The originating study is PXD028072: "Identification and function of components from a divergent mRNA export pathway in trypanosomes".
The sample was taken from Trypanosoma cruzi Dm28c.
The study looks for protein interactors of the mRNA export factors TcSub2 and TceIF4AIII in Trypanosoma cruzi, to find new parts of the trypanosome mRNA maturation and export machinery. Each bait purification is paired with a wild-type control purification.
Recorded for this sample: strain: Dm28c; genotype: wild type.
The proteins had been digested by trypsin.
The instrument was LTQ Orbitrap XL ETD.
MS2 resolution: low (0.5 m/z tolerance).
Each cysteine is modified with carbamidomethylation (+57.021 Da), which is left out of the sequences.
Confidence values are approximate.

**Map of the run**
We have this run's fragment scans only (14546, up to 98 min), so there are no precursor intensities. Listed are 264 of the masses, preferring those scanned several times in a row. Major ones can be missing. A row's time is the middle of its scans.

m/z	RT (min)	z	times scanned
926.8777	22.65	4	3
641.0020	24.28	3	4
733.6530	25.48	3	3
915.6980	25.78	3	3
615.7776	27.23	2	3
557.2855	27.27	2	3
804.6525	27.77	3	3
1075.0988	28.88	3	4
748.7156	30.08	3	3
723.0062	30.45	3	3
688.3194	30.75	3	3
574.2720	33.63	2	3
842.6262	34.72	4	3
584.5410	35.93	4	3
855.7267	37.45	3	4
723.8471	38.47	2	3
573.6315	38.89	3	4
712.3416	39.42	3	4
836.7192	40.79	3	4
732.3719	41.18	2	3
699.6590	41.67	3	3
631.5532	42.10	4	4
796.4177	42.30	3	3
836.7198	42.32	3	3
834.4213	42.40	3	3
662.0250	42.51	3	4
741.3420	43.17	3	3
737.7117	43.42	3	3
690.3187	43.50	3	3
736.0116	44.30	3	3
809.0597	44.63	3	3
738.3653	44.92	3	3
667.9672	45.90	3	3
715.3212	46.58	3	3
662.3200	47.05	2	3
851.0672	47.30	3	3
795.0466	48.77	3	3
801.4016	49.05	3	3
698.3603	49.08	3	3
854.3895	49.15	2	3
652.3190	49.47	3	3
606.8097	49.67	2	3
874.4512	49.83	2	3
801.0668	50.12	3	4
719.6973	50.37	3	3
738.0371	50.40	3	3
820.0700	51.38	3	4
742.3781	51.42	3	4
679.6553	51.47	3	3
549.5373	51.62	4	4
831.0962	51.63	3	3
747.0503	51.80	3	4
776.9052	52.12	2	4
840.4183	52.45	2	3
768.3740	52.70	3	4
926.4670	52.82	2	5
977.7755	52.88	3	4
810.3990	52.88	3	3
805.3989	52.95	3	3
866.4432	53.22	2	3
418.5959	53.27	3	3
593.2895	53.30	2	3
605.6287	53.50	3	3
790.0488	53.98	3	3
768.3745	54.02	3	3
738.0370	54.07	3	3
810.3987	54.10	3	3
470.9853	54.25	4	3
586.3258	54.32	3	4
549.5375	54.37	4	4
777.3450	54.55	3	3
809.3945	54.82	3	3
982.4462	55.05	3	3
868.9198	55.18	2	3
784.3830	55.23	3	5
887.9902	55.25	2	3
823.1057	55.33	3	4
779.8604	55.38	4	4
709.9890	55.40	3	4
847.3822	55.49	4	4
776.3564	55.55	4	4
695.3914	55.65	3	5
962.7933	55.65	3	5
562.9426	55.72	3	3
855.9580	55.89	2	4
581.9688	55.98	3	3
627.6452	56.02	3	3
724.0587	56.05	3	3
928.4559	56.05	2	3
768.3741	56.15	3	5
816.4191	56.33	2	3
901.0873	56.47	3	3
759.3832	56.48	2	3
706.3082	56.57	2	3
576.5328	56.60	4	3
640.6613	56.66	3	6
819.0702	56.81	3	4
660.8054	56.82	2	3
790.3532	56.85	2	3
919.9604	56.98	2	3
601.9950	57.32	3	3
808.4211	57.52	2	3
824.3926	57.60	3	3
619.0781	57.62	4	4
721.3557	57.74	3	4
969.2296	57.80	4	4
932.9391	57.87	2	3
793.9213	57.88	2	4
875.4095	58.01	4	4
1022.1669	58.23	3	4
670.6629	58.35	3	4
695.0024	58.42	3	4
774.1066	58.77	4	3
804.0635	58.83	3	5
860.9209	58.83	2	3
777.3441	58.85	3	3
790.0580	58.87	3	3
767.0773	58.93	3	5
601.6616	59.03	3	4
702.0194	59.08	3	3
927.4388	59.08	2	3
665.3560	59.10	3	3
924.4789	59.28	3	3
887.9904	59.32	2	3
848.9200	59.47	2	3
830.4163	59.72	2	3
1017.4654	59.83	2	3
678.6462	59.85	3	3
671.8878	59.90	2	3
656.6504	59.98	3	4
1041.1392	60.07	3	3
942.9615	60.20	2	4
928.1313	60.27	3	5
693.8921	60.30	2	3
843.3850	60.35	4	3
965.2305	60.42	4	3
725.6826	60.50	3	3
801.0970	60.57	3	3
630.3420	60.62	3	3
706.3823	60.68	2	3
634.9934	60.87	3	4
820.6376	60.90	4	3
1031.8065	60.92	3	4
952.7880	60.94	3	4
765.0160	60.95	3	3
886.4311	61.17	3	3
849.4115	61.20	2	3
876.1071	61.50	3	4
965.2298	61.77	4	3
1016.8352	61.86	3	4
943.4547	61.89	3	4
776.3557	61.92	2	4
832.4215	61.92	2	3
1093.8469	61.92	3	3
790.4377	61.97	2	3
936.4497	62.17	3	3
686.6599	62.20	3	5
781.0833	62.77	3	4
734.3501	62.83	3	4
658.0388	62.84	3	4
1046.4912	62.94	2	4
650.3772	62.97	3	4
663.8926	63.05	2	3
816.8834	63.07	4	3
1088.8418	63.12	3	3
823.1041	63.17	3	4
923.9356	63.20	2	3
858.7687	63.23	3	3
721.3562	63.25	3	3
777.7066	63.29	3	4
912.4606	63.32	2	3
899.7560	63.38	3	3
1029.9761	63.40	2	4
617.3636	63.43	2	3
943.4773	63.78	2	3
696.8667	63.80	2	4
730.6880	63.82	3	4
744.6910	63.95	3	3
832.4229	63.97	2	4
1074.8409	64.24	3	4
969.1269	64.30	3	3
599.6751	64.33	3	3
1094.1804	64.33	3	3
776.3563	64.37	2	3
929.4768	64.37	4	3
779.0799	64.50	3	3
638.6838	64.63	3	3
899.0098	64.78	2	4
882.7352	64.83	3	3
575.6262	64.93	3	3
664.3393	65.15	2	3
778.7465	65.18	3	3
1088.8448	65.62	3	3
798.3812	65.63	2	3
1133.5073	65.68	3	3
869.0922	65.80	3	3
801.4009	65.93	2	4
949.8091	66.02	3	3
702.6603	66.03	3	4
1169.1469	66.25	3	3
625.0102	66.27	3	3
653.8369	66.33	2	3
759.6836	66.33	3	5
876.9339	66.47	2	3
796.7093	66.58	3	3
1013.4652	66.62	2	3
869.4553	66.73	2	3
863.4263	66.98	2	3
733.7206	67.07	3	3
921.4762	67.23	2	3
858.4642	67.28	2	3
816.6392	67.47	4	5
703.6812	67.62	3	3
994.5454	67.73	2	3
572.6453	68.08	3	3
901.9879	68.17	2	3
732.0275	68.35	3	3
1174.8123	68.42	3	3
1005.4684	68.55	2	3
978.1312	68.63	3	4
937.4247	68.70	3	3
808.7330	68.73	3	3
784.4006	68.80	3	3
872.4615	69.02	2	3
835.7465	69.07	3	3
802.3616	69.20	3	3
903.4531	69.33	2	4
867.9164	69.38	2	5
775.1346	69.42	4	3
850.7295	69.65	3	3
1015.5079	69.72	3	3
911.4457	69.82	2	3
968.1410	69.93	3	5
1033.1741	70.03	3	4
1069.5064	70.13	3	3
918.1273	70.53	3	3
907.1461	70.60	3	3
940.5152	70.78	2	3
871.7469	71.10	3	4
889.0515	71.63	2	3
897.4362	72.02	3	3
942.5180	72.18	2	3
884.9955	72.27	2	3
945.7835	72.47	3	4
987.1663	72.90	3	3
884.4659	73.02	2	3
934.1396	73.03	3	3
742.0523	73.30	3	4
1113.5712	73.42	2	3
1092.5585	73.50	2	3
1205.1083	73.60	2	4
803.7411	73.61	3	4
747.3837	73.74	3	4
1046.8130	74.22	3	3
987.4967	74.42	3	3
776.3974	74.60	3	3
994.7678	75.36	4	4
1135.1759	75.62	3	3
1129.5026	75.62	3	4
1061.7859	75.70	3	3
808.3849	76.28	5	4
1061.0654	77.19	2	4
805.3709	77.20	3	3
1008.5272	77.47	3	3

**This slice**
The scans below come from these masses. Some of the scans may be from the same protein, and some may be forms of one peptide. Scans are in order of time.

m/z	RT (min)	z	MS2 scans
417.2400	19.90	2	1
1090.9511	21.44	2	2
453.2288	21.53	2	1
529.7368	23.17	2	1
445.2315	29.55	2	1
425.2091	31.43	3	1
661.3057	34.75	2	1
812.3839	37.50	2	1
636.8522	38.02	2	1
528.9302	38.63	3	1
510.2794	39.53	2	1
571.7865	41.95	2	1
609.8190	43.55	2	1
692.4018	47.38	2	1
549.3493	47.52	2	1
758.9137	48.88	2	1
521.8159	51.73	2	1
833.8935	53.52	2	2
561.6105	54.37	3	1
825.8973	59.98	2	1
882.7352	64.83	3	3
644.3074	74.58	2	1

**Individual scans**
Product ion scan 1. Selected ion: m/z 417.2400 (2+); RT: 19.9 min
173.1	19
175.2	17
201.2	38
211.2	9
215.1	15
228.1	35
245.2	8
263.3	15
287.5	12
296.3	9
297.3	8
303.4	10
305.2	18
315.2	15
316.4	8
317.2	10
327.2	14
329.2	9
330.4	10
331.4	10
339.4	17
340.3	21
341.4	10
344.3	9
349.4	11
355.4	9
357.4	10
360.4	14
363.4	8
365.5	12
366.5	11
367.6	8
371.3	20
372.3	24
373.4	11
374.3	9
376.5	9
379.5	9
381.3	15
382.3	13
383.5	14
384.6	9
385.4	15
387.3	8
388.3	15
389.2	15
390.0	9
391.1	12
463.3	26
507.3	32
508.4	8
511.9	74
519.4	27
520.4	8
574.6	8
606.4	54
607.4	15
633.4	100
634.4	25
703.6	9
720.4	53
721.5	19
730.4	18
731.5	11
Peak labels: 305.2 (y3 +SAK); 519.4 (y5 +IT); 633.4 (y6 +N); 317.2 (y6(2+)); 720.4 (y7 +S); 201.2 (b2 +LS); 315.2 (b3 +N); 388.3 (y4-H2O); 173.1 (a2); 520.4 (y5 isotope); 634.4 (y6 isotope); 721.5 (y7 isotope)
Putative IDs:
* LSNITSAK: 90%

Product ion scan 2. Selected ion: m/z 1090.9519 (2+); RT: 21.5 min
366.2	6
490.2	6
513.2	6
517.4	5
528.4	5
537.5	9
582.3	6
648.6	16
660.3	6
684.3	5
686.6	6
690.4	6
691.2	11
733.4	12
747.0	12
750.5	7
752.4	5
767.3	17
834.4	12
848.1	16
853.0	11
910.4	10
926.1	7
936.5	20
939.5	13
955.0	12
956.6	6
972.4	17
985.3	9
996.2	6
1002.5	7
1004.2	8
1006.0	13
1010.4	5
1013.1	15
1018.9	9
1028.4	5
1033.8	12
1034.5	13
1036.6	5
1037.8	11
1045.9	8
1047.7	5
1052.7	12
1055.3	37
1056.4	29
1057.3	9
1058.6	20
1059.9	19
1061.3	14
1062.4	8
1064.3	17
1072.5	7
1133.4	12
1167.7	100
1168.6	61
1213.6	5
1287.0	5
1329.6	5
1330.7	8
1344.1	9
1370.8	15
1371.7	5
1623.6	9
Peak labels: no assignments
Putative IDs: none found

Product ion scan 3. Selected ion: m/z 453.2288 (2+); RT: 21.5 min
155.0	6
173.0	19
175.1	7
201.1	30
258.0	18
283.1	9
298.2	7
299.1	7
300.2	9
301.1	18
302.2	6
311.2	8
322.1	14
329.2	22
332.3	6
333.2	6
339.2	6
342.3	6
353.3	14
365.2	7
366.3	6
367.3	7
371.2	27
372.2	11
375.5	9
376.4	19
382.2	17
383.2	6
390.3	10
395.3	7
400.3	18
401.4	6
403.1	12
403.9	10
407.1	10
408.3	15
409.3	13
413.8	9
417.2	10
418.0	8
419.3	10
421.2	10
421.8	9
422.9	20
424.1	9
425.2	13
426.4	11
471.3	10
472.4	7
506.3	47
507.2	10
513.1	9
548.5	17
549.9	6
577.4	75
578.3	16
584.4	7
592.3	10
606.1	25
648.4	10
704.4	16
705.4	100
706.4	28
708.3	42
Peak labels: 175.1 (y1 +R); 322.1 (y2 +M[Oxidation]); 506.3 (y4 +AL); 577.4 (y5 +A); 648.4 (y6 +A); 705.4 (y7 +G); 353.3 (y7(2+)); 201.1 (b2 +AE); 258.0 (b3 +G); 329.2 (b4 +A); 400.3 (b5 +A); 471.3 (b6 +A); 584.4 (b7 +L); 311.2 (b4-H2O); 382.2 (b5-H2O); 173.0 (a2); 383.2 (b5-H2O isotope); 401.4 (b5 isotope); 507.2 (y4 isotope); 578.3 (y5 isotope); 706.4 (y7 isotope)
Putative IDs:
* AEGAAALM[Oxidation]R: 99%

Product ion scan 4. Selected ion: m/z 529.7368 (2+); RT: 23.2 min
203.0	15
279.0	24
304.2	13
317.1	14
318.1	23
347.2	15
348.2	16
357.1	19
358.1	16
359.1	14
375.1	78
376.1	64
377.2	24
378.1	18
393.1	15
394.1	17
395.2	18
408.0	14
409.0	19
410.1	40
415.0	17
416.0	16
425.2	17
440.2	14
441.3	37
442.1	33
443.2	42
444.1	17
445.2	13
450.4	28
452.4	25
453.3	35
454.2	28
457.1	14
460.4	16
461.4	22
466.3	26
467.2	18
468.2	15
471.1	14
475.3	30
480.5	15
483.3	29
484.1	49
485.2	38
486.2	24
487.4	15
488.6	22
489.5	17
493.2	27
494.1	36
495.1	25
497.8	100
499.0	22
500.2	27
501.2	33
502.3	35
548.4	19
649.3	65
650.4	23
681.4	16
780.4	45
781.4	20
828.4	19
Peak labels: 461.4 (y5); 548.4 (y6 +S); 649.3 (y7 +T); 780.4 (y8 +M); 279.0 (b2 +M[Oxidation]M); 410.1 (b3 +M); 493.2 (b4-H2O); 650.4 (y7 isotope); 781.4 (y8 isotope)
Putative IDs:
* M[Oxidation]MMTSGASVK: 65%
* MM[Oxidation]MTSGASVK: 25%
The doubt is over which residue is modified.

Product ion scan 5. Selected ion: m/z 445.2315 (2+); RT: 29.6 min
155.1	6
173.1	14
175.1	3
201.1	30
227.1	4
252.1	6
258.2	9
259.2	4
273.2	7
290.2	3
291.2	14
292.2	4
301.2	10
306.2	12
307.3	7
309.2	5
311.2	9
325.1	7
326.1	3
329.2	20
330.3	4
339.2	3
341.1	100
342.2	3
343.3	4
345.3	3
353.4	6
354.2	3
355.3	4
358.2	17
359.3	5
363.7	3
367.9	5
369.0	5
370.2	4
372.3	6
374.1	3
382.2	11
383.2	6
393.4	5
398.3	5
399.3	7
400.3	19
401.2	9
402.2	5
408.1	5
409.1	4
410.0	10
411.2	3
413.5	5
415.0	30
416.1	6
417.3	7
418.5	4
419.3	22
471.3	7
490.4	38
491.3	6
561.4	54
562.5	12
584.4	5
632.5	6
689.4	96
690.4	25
Relative to scan 3, the neutral mass is about 15.99 Da lighter. Recurring here: that scan's b2, b3, b4, b5, b6, b7 and y1. Moved by the same mass: scan 3's y2 to 306.2, y4 to 490.4, y5 to 561.4, y6 to 632.5, y7 to 689.4.
Peak labels: 175.1 (y1 +R); 306.2 (y2 +M); 419.3 (y3 +L); 490.4 (y4 +A); 561.4 (y5 +A); 632.5 (y6 +A); 689.4 (y7 +G); 410.0 (y8(2+) +E); 201.1 (b2 +AE); 258.2 (b3 +G); 329.2 (b4 +A); 400.3 (b5 +A); 471.3 (b6 +A); 584.4 (b7 +L); 311.2 (b4-H2O); 382.2 (b5-H2O); 173.1 (a2); 301.2 (a4); 372.3 (a5); 491.3 (y4 isotope); 562.5 (y5 isotope); 690.4 (y7 isotope)
Putative IDs:
* AEGAAALMR: 99%

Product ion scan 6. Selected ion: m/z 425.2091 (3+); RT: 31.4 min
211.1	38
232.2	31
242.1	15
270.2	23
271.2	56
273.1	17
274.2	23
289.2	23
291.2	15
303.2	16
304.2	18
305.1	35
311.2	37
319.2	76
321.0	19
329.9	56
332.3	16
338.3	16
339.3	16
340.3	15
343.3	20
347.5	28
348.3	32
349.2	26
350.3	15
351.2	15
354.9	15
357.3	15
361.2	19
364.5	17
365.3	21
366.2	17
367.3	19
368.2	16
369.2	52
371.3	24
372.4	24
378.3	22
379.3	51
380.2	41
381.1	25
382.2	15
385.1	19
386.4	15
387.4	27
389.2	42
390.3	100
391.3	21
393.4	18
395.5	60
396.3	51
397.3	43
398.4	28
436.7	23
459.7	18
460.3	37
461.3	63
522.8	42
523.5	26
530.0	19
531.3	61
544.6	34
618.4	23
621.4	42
Peak labels: 274.2 (y2 +VR); 389.2 (y3 +D); 329.9 (y5(2+) +LR); 387.4 (y6(2+) +D); 436.7 (y7(2+) +V); 522.8 (y9(2+) +GD); 365.3 (b7(2+))
Putative IDs:
* DNGDVDLRDVR: 90%

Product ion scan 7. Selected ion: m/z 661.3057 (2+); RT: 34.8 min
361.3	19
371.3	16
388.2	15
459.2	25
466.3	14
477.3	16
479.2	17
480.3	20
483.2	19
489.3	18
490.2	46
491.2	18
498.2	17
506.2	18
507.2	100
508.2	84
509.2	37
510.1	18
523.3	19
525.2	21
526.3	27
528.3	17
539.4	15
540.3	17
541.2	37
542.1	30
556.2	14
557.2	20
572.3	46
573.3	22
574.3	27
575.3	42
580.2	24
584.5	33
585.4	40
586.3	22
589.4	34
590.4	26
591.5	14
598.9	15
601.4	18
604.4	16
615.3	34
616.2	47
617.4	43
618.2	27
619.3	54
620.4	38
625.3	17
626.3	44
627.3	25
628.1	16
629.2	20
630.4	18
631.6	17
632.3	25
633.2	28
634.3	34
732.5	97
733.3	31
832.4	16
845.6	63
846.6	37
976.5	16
Peak labels: 361.3 (y3 +GER); 490.2 (y4 +E); 619.3 (y5 +E); 732.5 (y6 +L); 845.6 (y7 +I); 976.5 (y8 +M); 589.4 (y10(2+) +NS); 477.3 (b5); 832.4 (b8 +ILE); 601.4 (y5-H2O); 459.2 (b5-H2O); 572.3 (b6-H2O); 491.2 (y4 isotope); 733.3 (y6 isotope); 846.6 (y7 isotope)
Putative IDs:
* GSNSMILEEGER: 99%

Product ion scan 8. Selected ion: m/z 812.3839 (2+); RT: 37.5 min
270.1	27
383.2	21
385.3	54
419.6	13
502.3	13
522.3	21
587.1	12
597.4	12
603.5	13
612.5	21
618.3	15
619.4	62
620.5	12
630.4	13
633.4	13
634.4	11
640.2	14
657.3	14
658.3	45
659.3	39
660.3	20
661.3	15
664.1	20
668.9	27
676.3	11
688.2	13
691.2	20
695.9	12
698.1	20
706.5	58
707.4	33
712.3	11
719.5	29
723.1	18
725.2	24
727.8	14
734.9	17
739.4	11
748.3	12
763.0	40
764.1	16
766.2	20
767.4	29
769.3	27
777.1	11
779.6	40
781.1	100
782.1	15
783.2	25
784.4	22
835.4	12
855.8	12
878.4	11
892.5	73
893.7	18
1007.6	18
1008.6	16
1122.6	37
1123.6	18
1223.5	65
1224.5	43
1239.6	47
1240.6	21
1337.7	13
Peak labels: 385.3 (y3 +PLR); 522.3 (y4 +H); 619.4 (y5 +P); 706.5 (y6 +S); 835.4 (y7 +E); 892.5 (y8 +G); 1007.6 (y9 +D); 1122.6 (y10 +D); 1223.5 (y11 +T); 612.5 (y11(2+)); 719.5 (y13(2+) +TI); 502.3 (b5); 1239.6 (b12); 270.1 (b3-H2O); 383.2 (b4-H2O); 668.9 (y12(2+) or b13(2+)); 620.5 (y5 isotope); 707.4 (y6 isotope); 893.7 (y8 isotope); 1123.6 (y10 isotope); 1224.5 (y11 isotope); 1240.6 (b12 isotope)
Putative IDs:
* [Formyl]-SATITDDGESPHPLR: 85%
* something unlisted: 15%

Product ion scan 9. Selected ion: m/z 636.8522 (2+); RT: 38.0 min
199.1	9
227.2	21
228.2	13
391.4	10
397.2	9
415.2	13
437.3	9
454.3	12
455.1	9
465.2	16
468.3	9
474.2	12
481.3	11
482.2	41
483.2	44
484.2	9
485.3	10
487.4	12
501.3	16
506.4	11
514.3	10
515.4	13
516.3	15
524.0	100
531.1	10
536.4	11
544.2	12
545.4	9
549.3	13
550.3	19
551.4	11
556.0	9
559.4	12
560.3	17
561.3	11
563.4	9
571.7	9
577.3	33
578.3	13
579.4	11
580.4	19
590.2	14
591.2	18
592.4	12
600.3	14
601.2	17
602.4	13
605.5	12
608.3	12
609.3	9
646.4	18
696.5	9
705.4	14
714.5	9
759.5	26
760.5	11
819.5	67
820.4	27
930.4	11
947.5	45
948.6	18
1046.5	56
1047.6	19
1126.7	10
Peak labels: 391.4 (y3 +MIK); 577.3 (y5 +GE); 705.4 (y6 +Q); 819.5 (y7 +N); 947.5 (y8 +Q); 474.2 (y8(2+)); 1046.5 (y9 +V); 524.0 (y9(2+)); 580.4 (y10(2+) +L); 227.2 (b2 +LL); 454.3 (b4 +VQ); 696.5 (b6 +NQ); 1126.7 (b10); 560.3 (y5-NH3); 930.4 (y8-NH3); 437.3 (b4-NH3); 550.3 (b5-H2O); 199.1 (a2); 578.3 (y5 isotope); 820.4 (y7 isotope); 948.6 (y8 isotope); 1047.6 (y9 isotope)
Putative IDs:
* LLVQNQGEMIK: 99%

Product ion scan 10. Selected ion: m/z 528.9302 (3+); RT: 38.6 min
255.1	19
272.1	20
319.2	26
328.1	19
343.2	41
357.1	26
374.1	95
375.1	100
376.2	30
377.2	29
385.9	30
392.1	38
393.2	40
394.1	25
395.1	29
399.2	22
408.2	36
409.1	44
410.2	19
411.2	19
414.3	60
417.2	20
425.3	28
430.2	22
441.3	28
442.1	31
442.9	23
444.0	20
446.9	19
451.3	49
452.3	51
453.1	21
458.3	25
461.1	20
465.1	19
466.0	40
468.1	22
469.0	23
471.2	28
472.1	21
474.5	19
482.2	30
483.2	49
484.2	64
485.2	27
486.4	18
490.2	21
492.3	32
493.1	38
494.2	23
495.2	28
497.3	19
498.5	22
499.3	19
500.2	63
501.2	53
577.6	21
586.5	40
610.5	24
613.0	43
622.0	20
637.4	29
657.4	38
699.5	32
Peak labels: 272.1 (y2 +PR); 343.2 (y3 +A); 414.3 (y4 +A); 637.4 (b5); 399.2 (b6(2+) +C); 586.5 (b9(2+) +CLT); 622.0 (b10(2+) +A); 657.4 (b11(2+) +A)
Putative IDs:
* RVFYACCLTAAPR: 90%

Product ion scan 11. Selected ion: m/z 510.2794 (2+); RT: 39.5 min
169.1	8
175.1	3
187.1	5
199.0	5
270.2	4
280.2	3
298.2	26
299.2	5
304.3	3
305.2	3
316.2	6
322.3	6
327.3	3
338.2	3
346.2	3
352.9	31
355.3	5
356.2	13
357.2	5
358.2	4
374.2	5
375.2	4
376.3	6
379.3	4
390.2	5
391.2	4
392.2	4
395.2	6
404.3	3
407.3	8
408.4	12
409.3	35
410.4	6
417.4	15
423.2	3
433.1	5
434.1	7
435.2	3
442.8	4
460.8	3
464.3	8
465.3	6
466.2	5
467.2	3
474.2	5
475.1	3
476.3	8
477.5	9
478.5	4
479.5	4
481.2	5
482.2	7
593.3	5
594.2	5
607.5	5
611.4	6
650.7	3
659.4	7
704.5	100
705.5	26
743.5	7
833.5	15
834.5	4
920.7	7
Peak labels: 322.3 (y2 +FR); 409.3 (y3 +S); 607.5 (y5 +VV); 704.5 (y6 +P); 352.9 (y6(2+)); 833.5 (y7 +E); 417.4 (y7(2+)); 316.2 (b3 +VSE); 611.4 (b6 +PVV); 408.4 (y7-H2O(2+)); 169.1 (b2-H2O); 298.2 (b3-H2O); 395.2 (b4-H2O); 593.3 (b6-H2O); 410.4 (y3 isotope); 705.5 (y6 isotope); 834.5 (y7 isotope)
Putative IDs:
* VSEPVVSFR: 99%

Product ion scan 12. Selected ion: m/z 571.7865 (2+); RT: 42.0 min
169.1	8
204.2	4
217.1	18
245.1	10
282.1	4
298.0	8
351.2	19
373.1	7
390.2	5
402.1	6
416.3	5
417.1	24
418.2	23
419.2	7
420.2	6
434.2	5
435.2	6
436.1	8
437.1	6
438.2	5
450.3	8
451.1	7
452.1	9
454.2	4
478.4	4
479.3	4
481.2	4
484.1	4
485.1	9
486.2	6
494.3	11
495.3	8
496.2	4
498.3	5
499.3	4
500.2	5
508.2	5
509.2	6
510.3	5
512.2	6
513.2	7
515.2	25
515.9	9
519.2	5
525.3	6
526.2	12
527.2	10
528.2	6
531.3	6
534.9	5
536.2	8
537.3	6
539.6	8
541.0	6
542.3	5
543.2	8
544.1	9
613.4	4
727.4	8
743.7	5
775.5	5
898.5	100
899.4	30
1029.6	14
Peak labels: 204.2 (y2 +GK); 351.2 (y3 +F); 450.3 (y4 +V); 613.4 (y5 +Y); 727.4 (y6 +N); 898.5 (y8 +GN); 1029.6 (y9 +M); 515.2 (y9(2+)); 245.1 (b2 +IM); 416.3 (b4 +GN); 512.2 (b5-H2O); 513.2 (b5-NH3); 217.1 (a2); 899.4 (y8 isotope)
Putative IDs:
* IMGNNYVFGK: 99%

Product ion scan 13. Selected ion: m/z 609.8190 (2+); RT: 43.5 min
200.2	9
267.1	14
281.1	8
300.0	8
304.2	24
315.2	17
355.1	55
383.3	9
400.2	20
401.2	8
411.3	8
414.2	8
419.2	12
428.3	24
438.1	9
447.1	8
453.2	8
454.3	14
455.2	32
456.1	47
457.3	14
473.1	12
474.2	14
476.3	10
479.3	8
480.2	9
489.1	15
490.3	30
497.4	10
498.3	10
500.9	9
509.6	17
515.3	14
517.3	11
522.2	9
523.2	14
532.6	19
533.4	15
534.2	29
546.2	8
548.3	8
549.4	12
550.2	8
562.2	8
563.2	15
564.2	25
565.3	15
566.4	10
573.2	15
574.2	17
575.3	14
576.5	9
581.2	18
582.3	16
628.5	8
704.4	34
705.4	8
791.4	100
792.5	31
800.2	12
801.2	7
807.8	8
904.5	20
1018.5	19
Peak labels: 304.2 (y2 +ER); 419.2 (y3 +D); 490.3 (y4 +A); 704.4 (y6 +LT); 791.4 (y7 +S); 904.5 (y8 +I); 453.2 (y8(2+)); 1018.5 (y9 +N); 315.2 (b3 +SLN); 428.3 (b4 +I); 515.3 (b5 +S); 628.5 (b6 +L); 411.3 (b4-NH3); 498.3 (b5-NH3); 400.2 (a4); 705.4 (y6 isotope); 792.5 (y7 isotope)
Putative IDs:
* SLNISLTADER: 99%

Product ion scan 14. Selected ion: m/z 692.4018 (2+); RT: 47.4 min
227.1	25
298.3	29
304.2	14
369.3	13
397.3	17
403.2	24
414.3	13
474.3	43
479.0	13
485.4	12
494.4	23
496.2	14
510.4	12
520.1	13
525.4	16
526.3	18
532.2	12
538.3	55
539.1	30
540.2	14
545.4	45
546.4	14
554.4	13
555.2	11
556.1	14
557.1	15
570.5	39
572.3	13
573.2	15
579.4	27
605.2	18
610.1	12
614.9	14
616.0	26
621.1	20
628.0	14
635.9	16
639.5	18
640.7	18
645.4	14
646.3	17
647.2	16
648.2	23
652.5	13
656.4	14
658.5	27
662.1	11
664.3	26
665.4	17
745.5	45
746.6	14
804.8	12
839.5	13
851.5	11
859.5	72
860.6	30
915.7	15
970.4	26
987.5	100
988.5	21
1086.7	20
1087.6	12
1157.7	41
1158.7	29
Peak labels: 304.2 (y2 +ER); 403.2 (y3 +V); 474.3 (y4 +A); 545.4 (y5 +A); 658.5 (y6 +L); 745.5 (y7 +S); 859.5 (y8 +N); 987.5 (y9 +Q); 494.4 (y9(2+)); 1086.7 (y10 +V); 1157.7 (y11 +A); 579.4 (y11(2+)); 635.9 (y12(2+) +I); 227.1 (b2 +LI); 298.3 (b3 +A); 397.3 (b4 +V); 525.4 (b5 +Q); 639.5 (b6 +N); 839.5 (b8 +SL); 570.5 (y11-H2O(2+)); 369.3 (a4); 546.4 (y5 isotope); 746.6 (y7 isotope); 860.6 (y8 isotope); 988.5 (y9 isotope); 1087.6 (y10 isotope); 1158.7 (y11 isotope)
Putative IDs:
* LIAVQNSLAAVER: 99%

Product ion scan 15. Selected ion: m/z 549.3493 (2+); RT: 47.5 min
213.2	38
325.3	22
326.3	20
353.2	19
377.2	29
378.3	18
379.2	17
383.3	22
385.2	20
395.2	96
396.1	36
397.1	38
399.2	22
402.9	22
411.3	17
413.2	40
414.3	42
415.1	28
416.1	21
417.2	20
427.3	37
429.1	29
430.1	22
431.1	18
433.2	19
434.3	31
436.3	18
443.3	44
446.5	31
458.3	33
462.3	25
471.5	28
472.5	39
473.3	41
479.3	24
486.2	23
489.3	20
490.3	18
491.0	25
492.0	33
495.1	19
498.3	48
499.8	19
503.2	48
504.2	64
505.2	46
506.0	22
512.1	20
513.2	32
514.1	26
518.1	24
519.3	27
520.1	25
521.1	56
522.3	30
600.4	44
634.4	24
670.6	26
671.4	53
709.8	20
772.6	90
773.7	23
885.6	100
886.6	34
Peak labels: 503.2 (y5); 600.4 (y6 +P); 671.4 (y7 +A); 772.6 (y8 +T); 885.6 (y9 +L); 443.3 (y9(2+)); 499.8 (y10(2+) +L); 213.2 (b2 +VL); 427.3 (b4 +LT); 498.3 (b5 +A); 773.7 (y8 isotope); 886.6 (y9 isotope)
Putative IDs:
* VLLTAPIVGSK: 99%

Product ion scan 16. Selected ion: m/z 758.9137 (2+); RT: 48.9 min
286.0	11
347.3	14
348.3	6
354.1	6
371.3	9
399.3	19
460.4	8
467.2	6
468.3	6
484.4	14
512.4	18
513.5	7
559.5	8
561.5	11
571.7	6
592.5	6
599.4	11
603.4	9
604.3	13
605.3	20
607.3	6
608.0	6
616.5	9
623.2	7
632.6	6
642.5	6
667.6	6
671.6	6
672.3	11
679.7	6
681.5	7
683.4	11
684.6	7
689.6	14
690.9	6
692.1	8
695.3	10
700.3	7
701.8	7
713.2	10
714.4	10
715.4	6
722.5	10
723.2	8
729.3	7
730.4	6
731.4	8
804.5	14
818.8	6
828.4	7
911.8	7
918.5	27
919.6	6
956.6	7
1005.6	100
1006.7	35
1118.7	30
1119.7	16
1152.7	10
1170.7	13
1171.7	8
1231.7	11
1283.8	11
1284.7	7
Peak labels: 347.3 (y3 +LSK); 460.4 (y4 +I); 561.5 (y5 +T); 632.6 (y6 +A); 689.6 (y7 +G); 804.5 (y8 +D); 918.5 (y9 +N); 1005.6 (y10 +S); 1118.7 (y11 +I); 1231.7 (y12 +L); 616.5 (y12(2+)); 399.3 (b4); 512.4 (b5 +I); 599.4 (b6 +S); 828.4 (b8 +ND); 956.6 (b10 +GA); 1170.7 (b12 +TI); 1283.8 (b13 +L); 671.6 (y7-H2O); 1152.7 (b12-H2O); 371.3 (a4); 484.4 (a5); 513.5 (b5 isotope); 919.6 (y9 isotope); 1006.7 (y10 isotope); 1119.7 (y11 isotope); 1171.7 (b12 isotope); 1284.7 (b13 isotope)
Putative IDs:
* GEVLISNDGATILSK: 99%

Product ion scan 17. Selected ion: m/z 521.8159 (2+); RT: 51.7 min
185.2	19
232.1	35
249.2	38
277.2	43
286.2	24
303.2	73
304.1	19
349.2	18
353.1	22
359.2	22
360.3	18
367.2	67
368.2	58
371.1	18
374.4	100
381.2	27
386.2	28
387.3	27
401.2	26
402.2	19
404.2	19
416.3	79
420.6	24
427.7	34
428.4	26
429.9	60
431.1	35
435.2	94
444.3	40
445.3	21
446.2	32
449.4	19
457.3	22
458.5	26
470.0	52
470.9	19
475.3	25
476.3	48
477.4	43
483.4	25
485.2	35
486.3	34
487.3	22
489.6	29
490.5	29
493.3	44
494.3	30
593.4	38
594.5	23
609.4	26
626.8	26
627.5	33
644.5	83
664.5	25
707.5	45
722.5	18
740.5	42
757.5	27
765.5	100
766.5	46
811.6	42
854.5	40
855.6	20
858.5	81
Peak labels: 232.1 (y2 +GR); 303.2 (y3 +A); 416.3 (y4 +L); 644.5 (y6 +EV); 757.5 (y7 +L); 858.5 (y8 +T); 429.9 (y8(2+)); 185.2 (b2 +AI); 627.5 (b6); 740.5 (b7 +L); 811.6 (b8 +A); 381.2 (b4-H2O); 609.4 (b6-H2O); 722.5 (b7-H2O); 286.2 (b3 or y3-NH3)
Putative IDs:
* AITLEVLAGR: 99%

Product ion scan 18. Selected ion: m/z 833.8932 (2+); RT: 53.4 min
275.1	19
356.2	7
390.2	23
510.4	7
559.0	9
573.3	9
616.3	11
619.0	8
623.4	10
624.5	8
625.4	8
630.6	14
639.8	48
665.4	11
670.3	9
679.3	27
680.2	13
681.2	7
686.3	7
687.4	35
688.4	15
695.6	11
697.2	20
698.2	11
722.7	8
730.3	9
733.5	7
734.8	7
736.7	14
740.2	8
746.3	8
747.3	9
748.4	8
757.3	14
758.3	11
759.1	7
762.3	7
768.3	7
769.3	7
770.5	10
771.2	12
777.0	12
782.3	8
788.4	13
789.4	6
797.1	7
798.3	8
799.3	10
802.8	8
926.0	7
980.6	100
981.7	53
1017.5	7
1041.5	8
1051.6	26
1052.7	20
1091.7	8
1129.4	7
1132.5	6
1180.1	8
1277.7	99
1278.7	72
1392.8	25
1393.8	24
Peak labels: 510.4 (y4); 623.4 (y5 +L); 770.5 (y6 +M[Oxidation]); 980.6 (y8 +PL); 1051.6 (y9 +A); 1277.7 (y11 +PE); 639.8 (y11(2+)); 1392.8 (y12 +D); 697.2 (y12(2+)); 777.0 (y13(2+) +C); 275.1 (b2 +NC); 390.2 (b3 +D); 616.3 (b5 +PE); 687.4 (b6 +A); 630.6 (y11-H2O(2+)); 670.3 (b6-NH3); 688.4 (b6 isotope); 981.7 (y8 isotope); 1052.7 (y9 isotope); 1278.7 (y11 isotope); 1393.8 (y12 isotope)
Putative IDs:
* NCDPEAPLM[Oxidation]LYISK: 99%

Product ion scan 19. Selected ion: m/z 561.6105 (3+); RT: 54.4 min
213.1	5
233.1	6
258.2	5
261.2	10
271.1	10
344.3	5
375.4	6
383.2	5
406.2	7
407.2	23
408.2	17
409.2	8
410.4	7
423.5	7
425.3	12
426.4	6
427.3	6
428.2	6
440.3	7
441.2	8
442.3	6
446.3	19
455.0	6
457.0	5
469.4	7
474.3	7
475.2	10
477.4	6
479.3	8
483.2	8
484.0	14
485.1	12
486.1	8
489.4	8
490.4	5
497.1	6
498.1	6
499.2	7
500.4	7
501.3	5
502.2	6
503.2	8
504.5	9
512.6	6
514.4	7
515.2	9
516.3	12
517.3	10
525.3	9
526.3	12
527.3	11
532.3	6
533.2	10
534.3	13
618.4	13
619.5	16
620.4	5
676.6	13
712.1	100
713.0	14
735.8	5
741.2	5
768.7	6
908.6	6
Peak labels: 446.3 (y4); 676.6 (y11(2+)); 712.1 (y12(2+) +A); 475.2 (y12(3+)); 261.2 (b2 +FL); 619.5 (b10(2+)); 233.1 (a2)
Putative IDs:
* FLADKFDWDVAEAR: 99%

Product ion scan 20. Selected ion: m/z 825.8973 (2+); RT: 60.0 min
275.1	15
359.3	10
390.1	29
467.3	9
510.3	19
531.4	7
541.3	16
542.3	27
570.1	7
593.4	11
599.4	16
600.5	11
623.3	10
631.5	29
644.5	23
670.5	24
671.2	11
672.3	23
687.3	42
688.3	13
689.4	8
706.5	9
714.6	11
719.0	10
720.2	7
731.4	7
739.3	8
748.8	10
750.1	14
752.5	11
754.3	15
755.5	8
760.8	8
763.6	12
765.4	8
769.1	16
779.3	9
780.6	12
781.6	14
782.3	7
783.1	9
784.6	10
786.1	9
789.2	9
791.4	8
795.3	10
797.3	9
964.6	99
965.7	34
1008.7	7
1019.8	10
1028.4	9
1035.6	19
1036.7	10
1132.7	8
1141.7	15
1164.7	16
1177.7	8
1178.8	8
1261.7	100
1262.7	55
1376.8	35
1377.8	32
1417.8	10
Relative to scan 18, the neutral mass is about 15.99 Da lighter. The peaks in common include that scan's b2, b3, b6, y4 and y5. Moved by the same mass, divided by the ion's charge: scan 18's y6 to 754.3, y8 to 964.6, y9 to 1035.6, y11 to 1261.7, y11(2+) to 631.5.
Peak labels: 510.3 (y4); 623.3 (y5 +L); 754.3 (y6 +M); 964.6 (y8 +PL); 1035.6 (y9 +A); 1164.7 (y10 +E); 1261.7 (y11 +P); 631.5 (y11(2+)); 1376.8 (y12 +D); 769.1 (y13(2+) +C); 275.1 (b2 +NC); 390.1 (b3 +D); 687.3 (b6 +PEA); 1028.4 (b9 +PLM); 1417.8 (b12 +LYI); 688.3 (b6 isotope); 755.5 (y6 isotope); 965.7 (y8 isotope); 1036.7 (y9 isotope); 1262.7 (y11 isotope); 1377.8 (y12 isotope)
Putative IDs:
* NCDPEAPLMLYISK: 99%

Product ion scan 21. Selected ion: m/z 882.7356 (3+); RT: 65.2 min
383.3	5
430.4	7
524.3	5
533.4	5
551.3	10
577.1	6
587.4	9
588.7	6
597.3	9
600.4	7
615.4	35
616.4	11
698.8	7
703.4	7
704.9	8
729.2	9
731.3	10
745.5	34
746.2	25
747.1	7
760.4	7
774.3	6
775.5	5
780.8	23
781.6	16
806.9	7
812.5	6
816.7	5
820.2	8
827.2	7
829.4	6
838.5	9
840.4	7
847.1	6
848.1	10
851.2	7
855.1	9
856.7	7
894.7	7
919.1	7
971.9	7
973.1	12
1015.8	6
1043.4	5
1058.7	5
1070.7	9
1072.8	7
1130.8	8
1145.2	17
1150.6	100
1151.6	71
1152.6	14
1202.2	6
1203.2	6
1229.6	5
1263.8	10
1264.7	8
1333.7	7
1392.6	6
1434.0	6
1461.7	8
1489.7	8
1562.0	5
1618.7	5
Peak labels: 703.4 (y7); 774.3 (y8 +A); 1058.7 (y11 +GLN); 838.5 (y16(2+)); 1070.7 (b10); 829.4 (y16-H2O(2+)); 551.3 (b6-H2O)
Putative IDs:
* GAPLTEELCVEMEEGLNAGSEADPK: 90%

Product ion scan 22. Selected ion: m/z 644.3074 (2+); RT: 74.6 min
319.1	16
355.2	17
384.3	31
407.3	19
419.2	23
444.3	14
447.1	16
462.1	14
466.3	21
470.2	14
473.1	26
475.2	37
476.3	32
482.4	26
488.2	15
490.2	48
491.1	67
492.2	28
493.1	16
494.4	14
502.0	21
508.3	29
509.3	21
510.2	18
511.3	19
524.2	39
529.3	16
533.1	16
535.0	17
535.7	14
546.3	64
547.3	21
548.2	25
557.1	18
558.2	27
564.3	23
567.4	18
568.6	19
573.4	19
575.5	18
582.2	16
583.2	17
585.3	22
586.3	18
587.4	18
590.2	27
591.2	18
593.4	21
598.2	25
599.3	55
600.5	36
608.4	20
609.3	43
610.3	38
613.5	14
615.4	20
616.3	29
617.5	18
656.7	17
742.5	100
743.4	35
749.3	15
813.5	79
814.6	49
Peak labels: no assignments
Putative IDs: unassigned

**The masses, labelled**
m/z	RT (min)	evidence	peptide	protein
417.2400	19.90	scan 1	LSNITSAK	T-complex protein 1 subunit delta (V5AR01)
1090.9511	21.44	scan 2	unlabelled	-
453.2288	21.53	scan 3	AEGAAALM[Oxidation]R	ADP/ATP translocase (V5BWX9)
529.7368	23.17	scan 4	M[Oxidation]MMTSGASVK (site uncertain)	ADP/ATP translocase (V5BWX9)
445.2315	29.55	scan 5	AEGAAALMR	ADP/ATP translocase (V5BWX9)
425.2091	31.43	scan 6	DNGDVDLRDVR	T-complex protein 1 subunit delta (V5AR01)
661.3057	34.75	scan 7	GSNSMILEEGER	T-complex protein 1 subunit delta (V5AR01)
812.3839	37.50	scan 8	[Formyl]-SATITDDGESPHPLR	Putative elongation factor 2 (A0A2V2VV12)
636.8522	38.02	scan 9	LLVQNQGEMIK	ADP/ATP translocase (V5BWX9)
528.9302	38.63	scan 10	RVFYACCLTAAPR	Putative elongation factor 2 (A0A2V2VV12)
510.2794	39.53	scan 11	VSEPVVSFR	Putative elongation factor 2 (A0A2V2VV12)
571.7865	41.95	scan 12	IMGNNYVFGK	Putative elongation factor 2 (A0A2V2VV12)
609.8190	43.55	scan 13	SLNISLTADER	Putative elongation factor 2 (A0A2V2VV12)
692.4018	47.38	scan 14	LIAVQNSLAAVER	RNA-binding protein (V5BSB1)
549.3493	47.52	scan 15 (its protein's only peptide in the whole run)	VLLTAPIVGSK	ADP/ATP translocase (V5BEB6) (rests on one peptide)
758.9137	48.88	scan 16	GEVLISNDGATILSK	T-complex protein 1 subunit delta (V5AR01)
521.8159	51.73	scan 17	AITLEVLAGR	Succinate dehydrogenase [ubiquinone] flavoprotein subunit, mitochondrial (V5BFJ9)
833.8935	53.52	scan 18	NCDPEAPLM[Oxidation]LYISK	Putative elongation factor 2 (A0A2V2VV12)
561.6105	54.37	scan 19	FLADKFDWDVAEAR	Putative elongation factor 2 (A0A2V2VV12)
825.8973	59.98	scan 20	NCDPEAPLMLYISK	Putative elongation factor 2 (A0A2V2VV12)
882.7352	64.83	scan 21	GAPLTEELCVEMEEGLNAGSEADPK	Putative elongation factor 2 (A0A2V2VV12)
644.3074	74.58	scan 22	unlabelled	-

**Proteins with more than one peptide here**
- Scans 1, 6, 7 and 16: 4 peptides of T-complex protein 1 subunit delta (TCDM_09015, V5AR01). These scans cover residues 22-29, 53-67, 184-194 and 388-399 of its 537 residues.
- Scans 3, 4, 5 and 9: 3 peptides of ADP/ATP translocase (TCDM_00508, V5BWX9). These scans cover residues 39-49, 242-251 and 265-273 of its 314 residues.
- Scans 8, 10, 11, 12, 13, 18, 19, 20 and 21: 8 peptides of Putative elongation factor 2 (C4B63_13g152, A0A2V2VV12). These scans cover residues 300-310, 371-384, 413-422, 467-481, 559-567, 593-617, 622-635 and 715-727 of its 846 residues.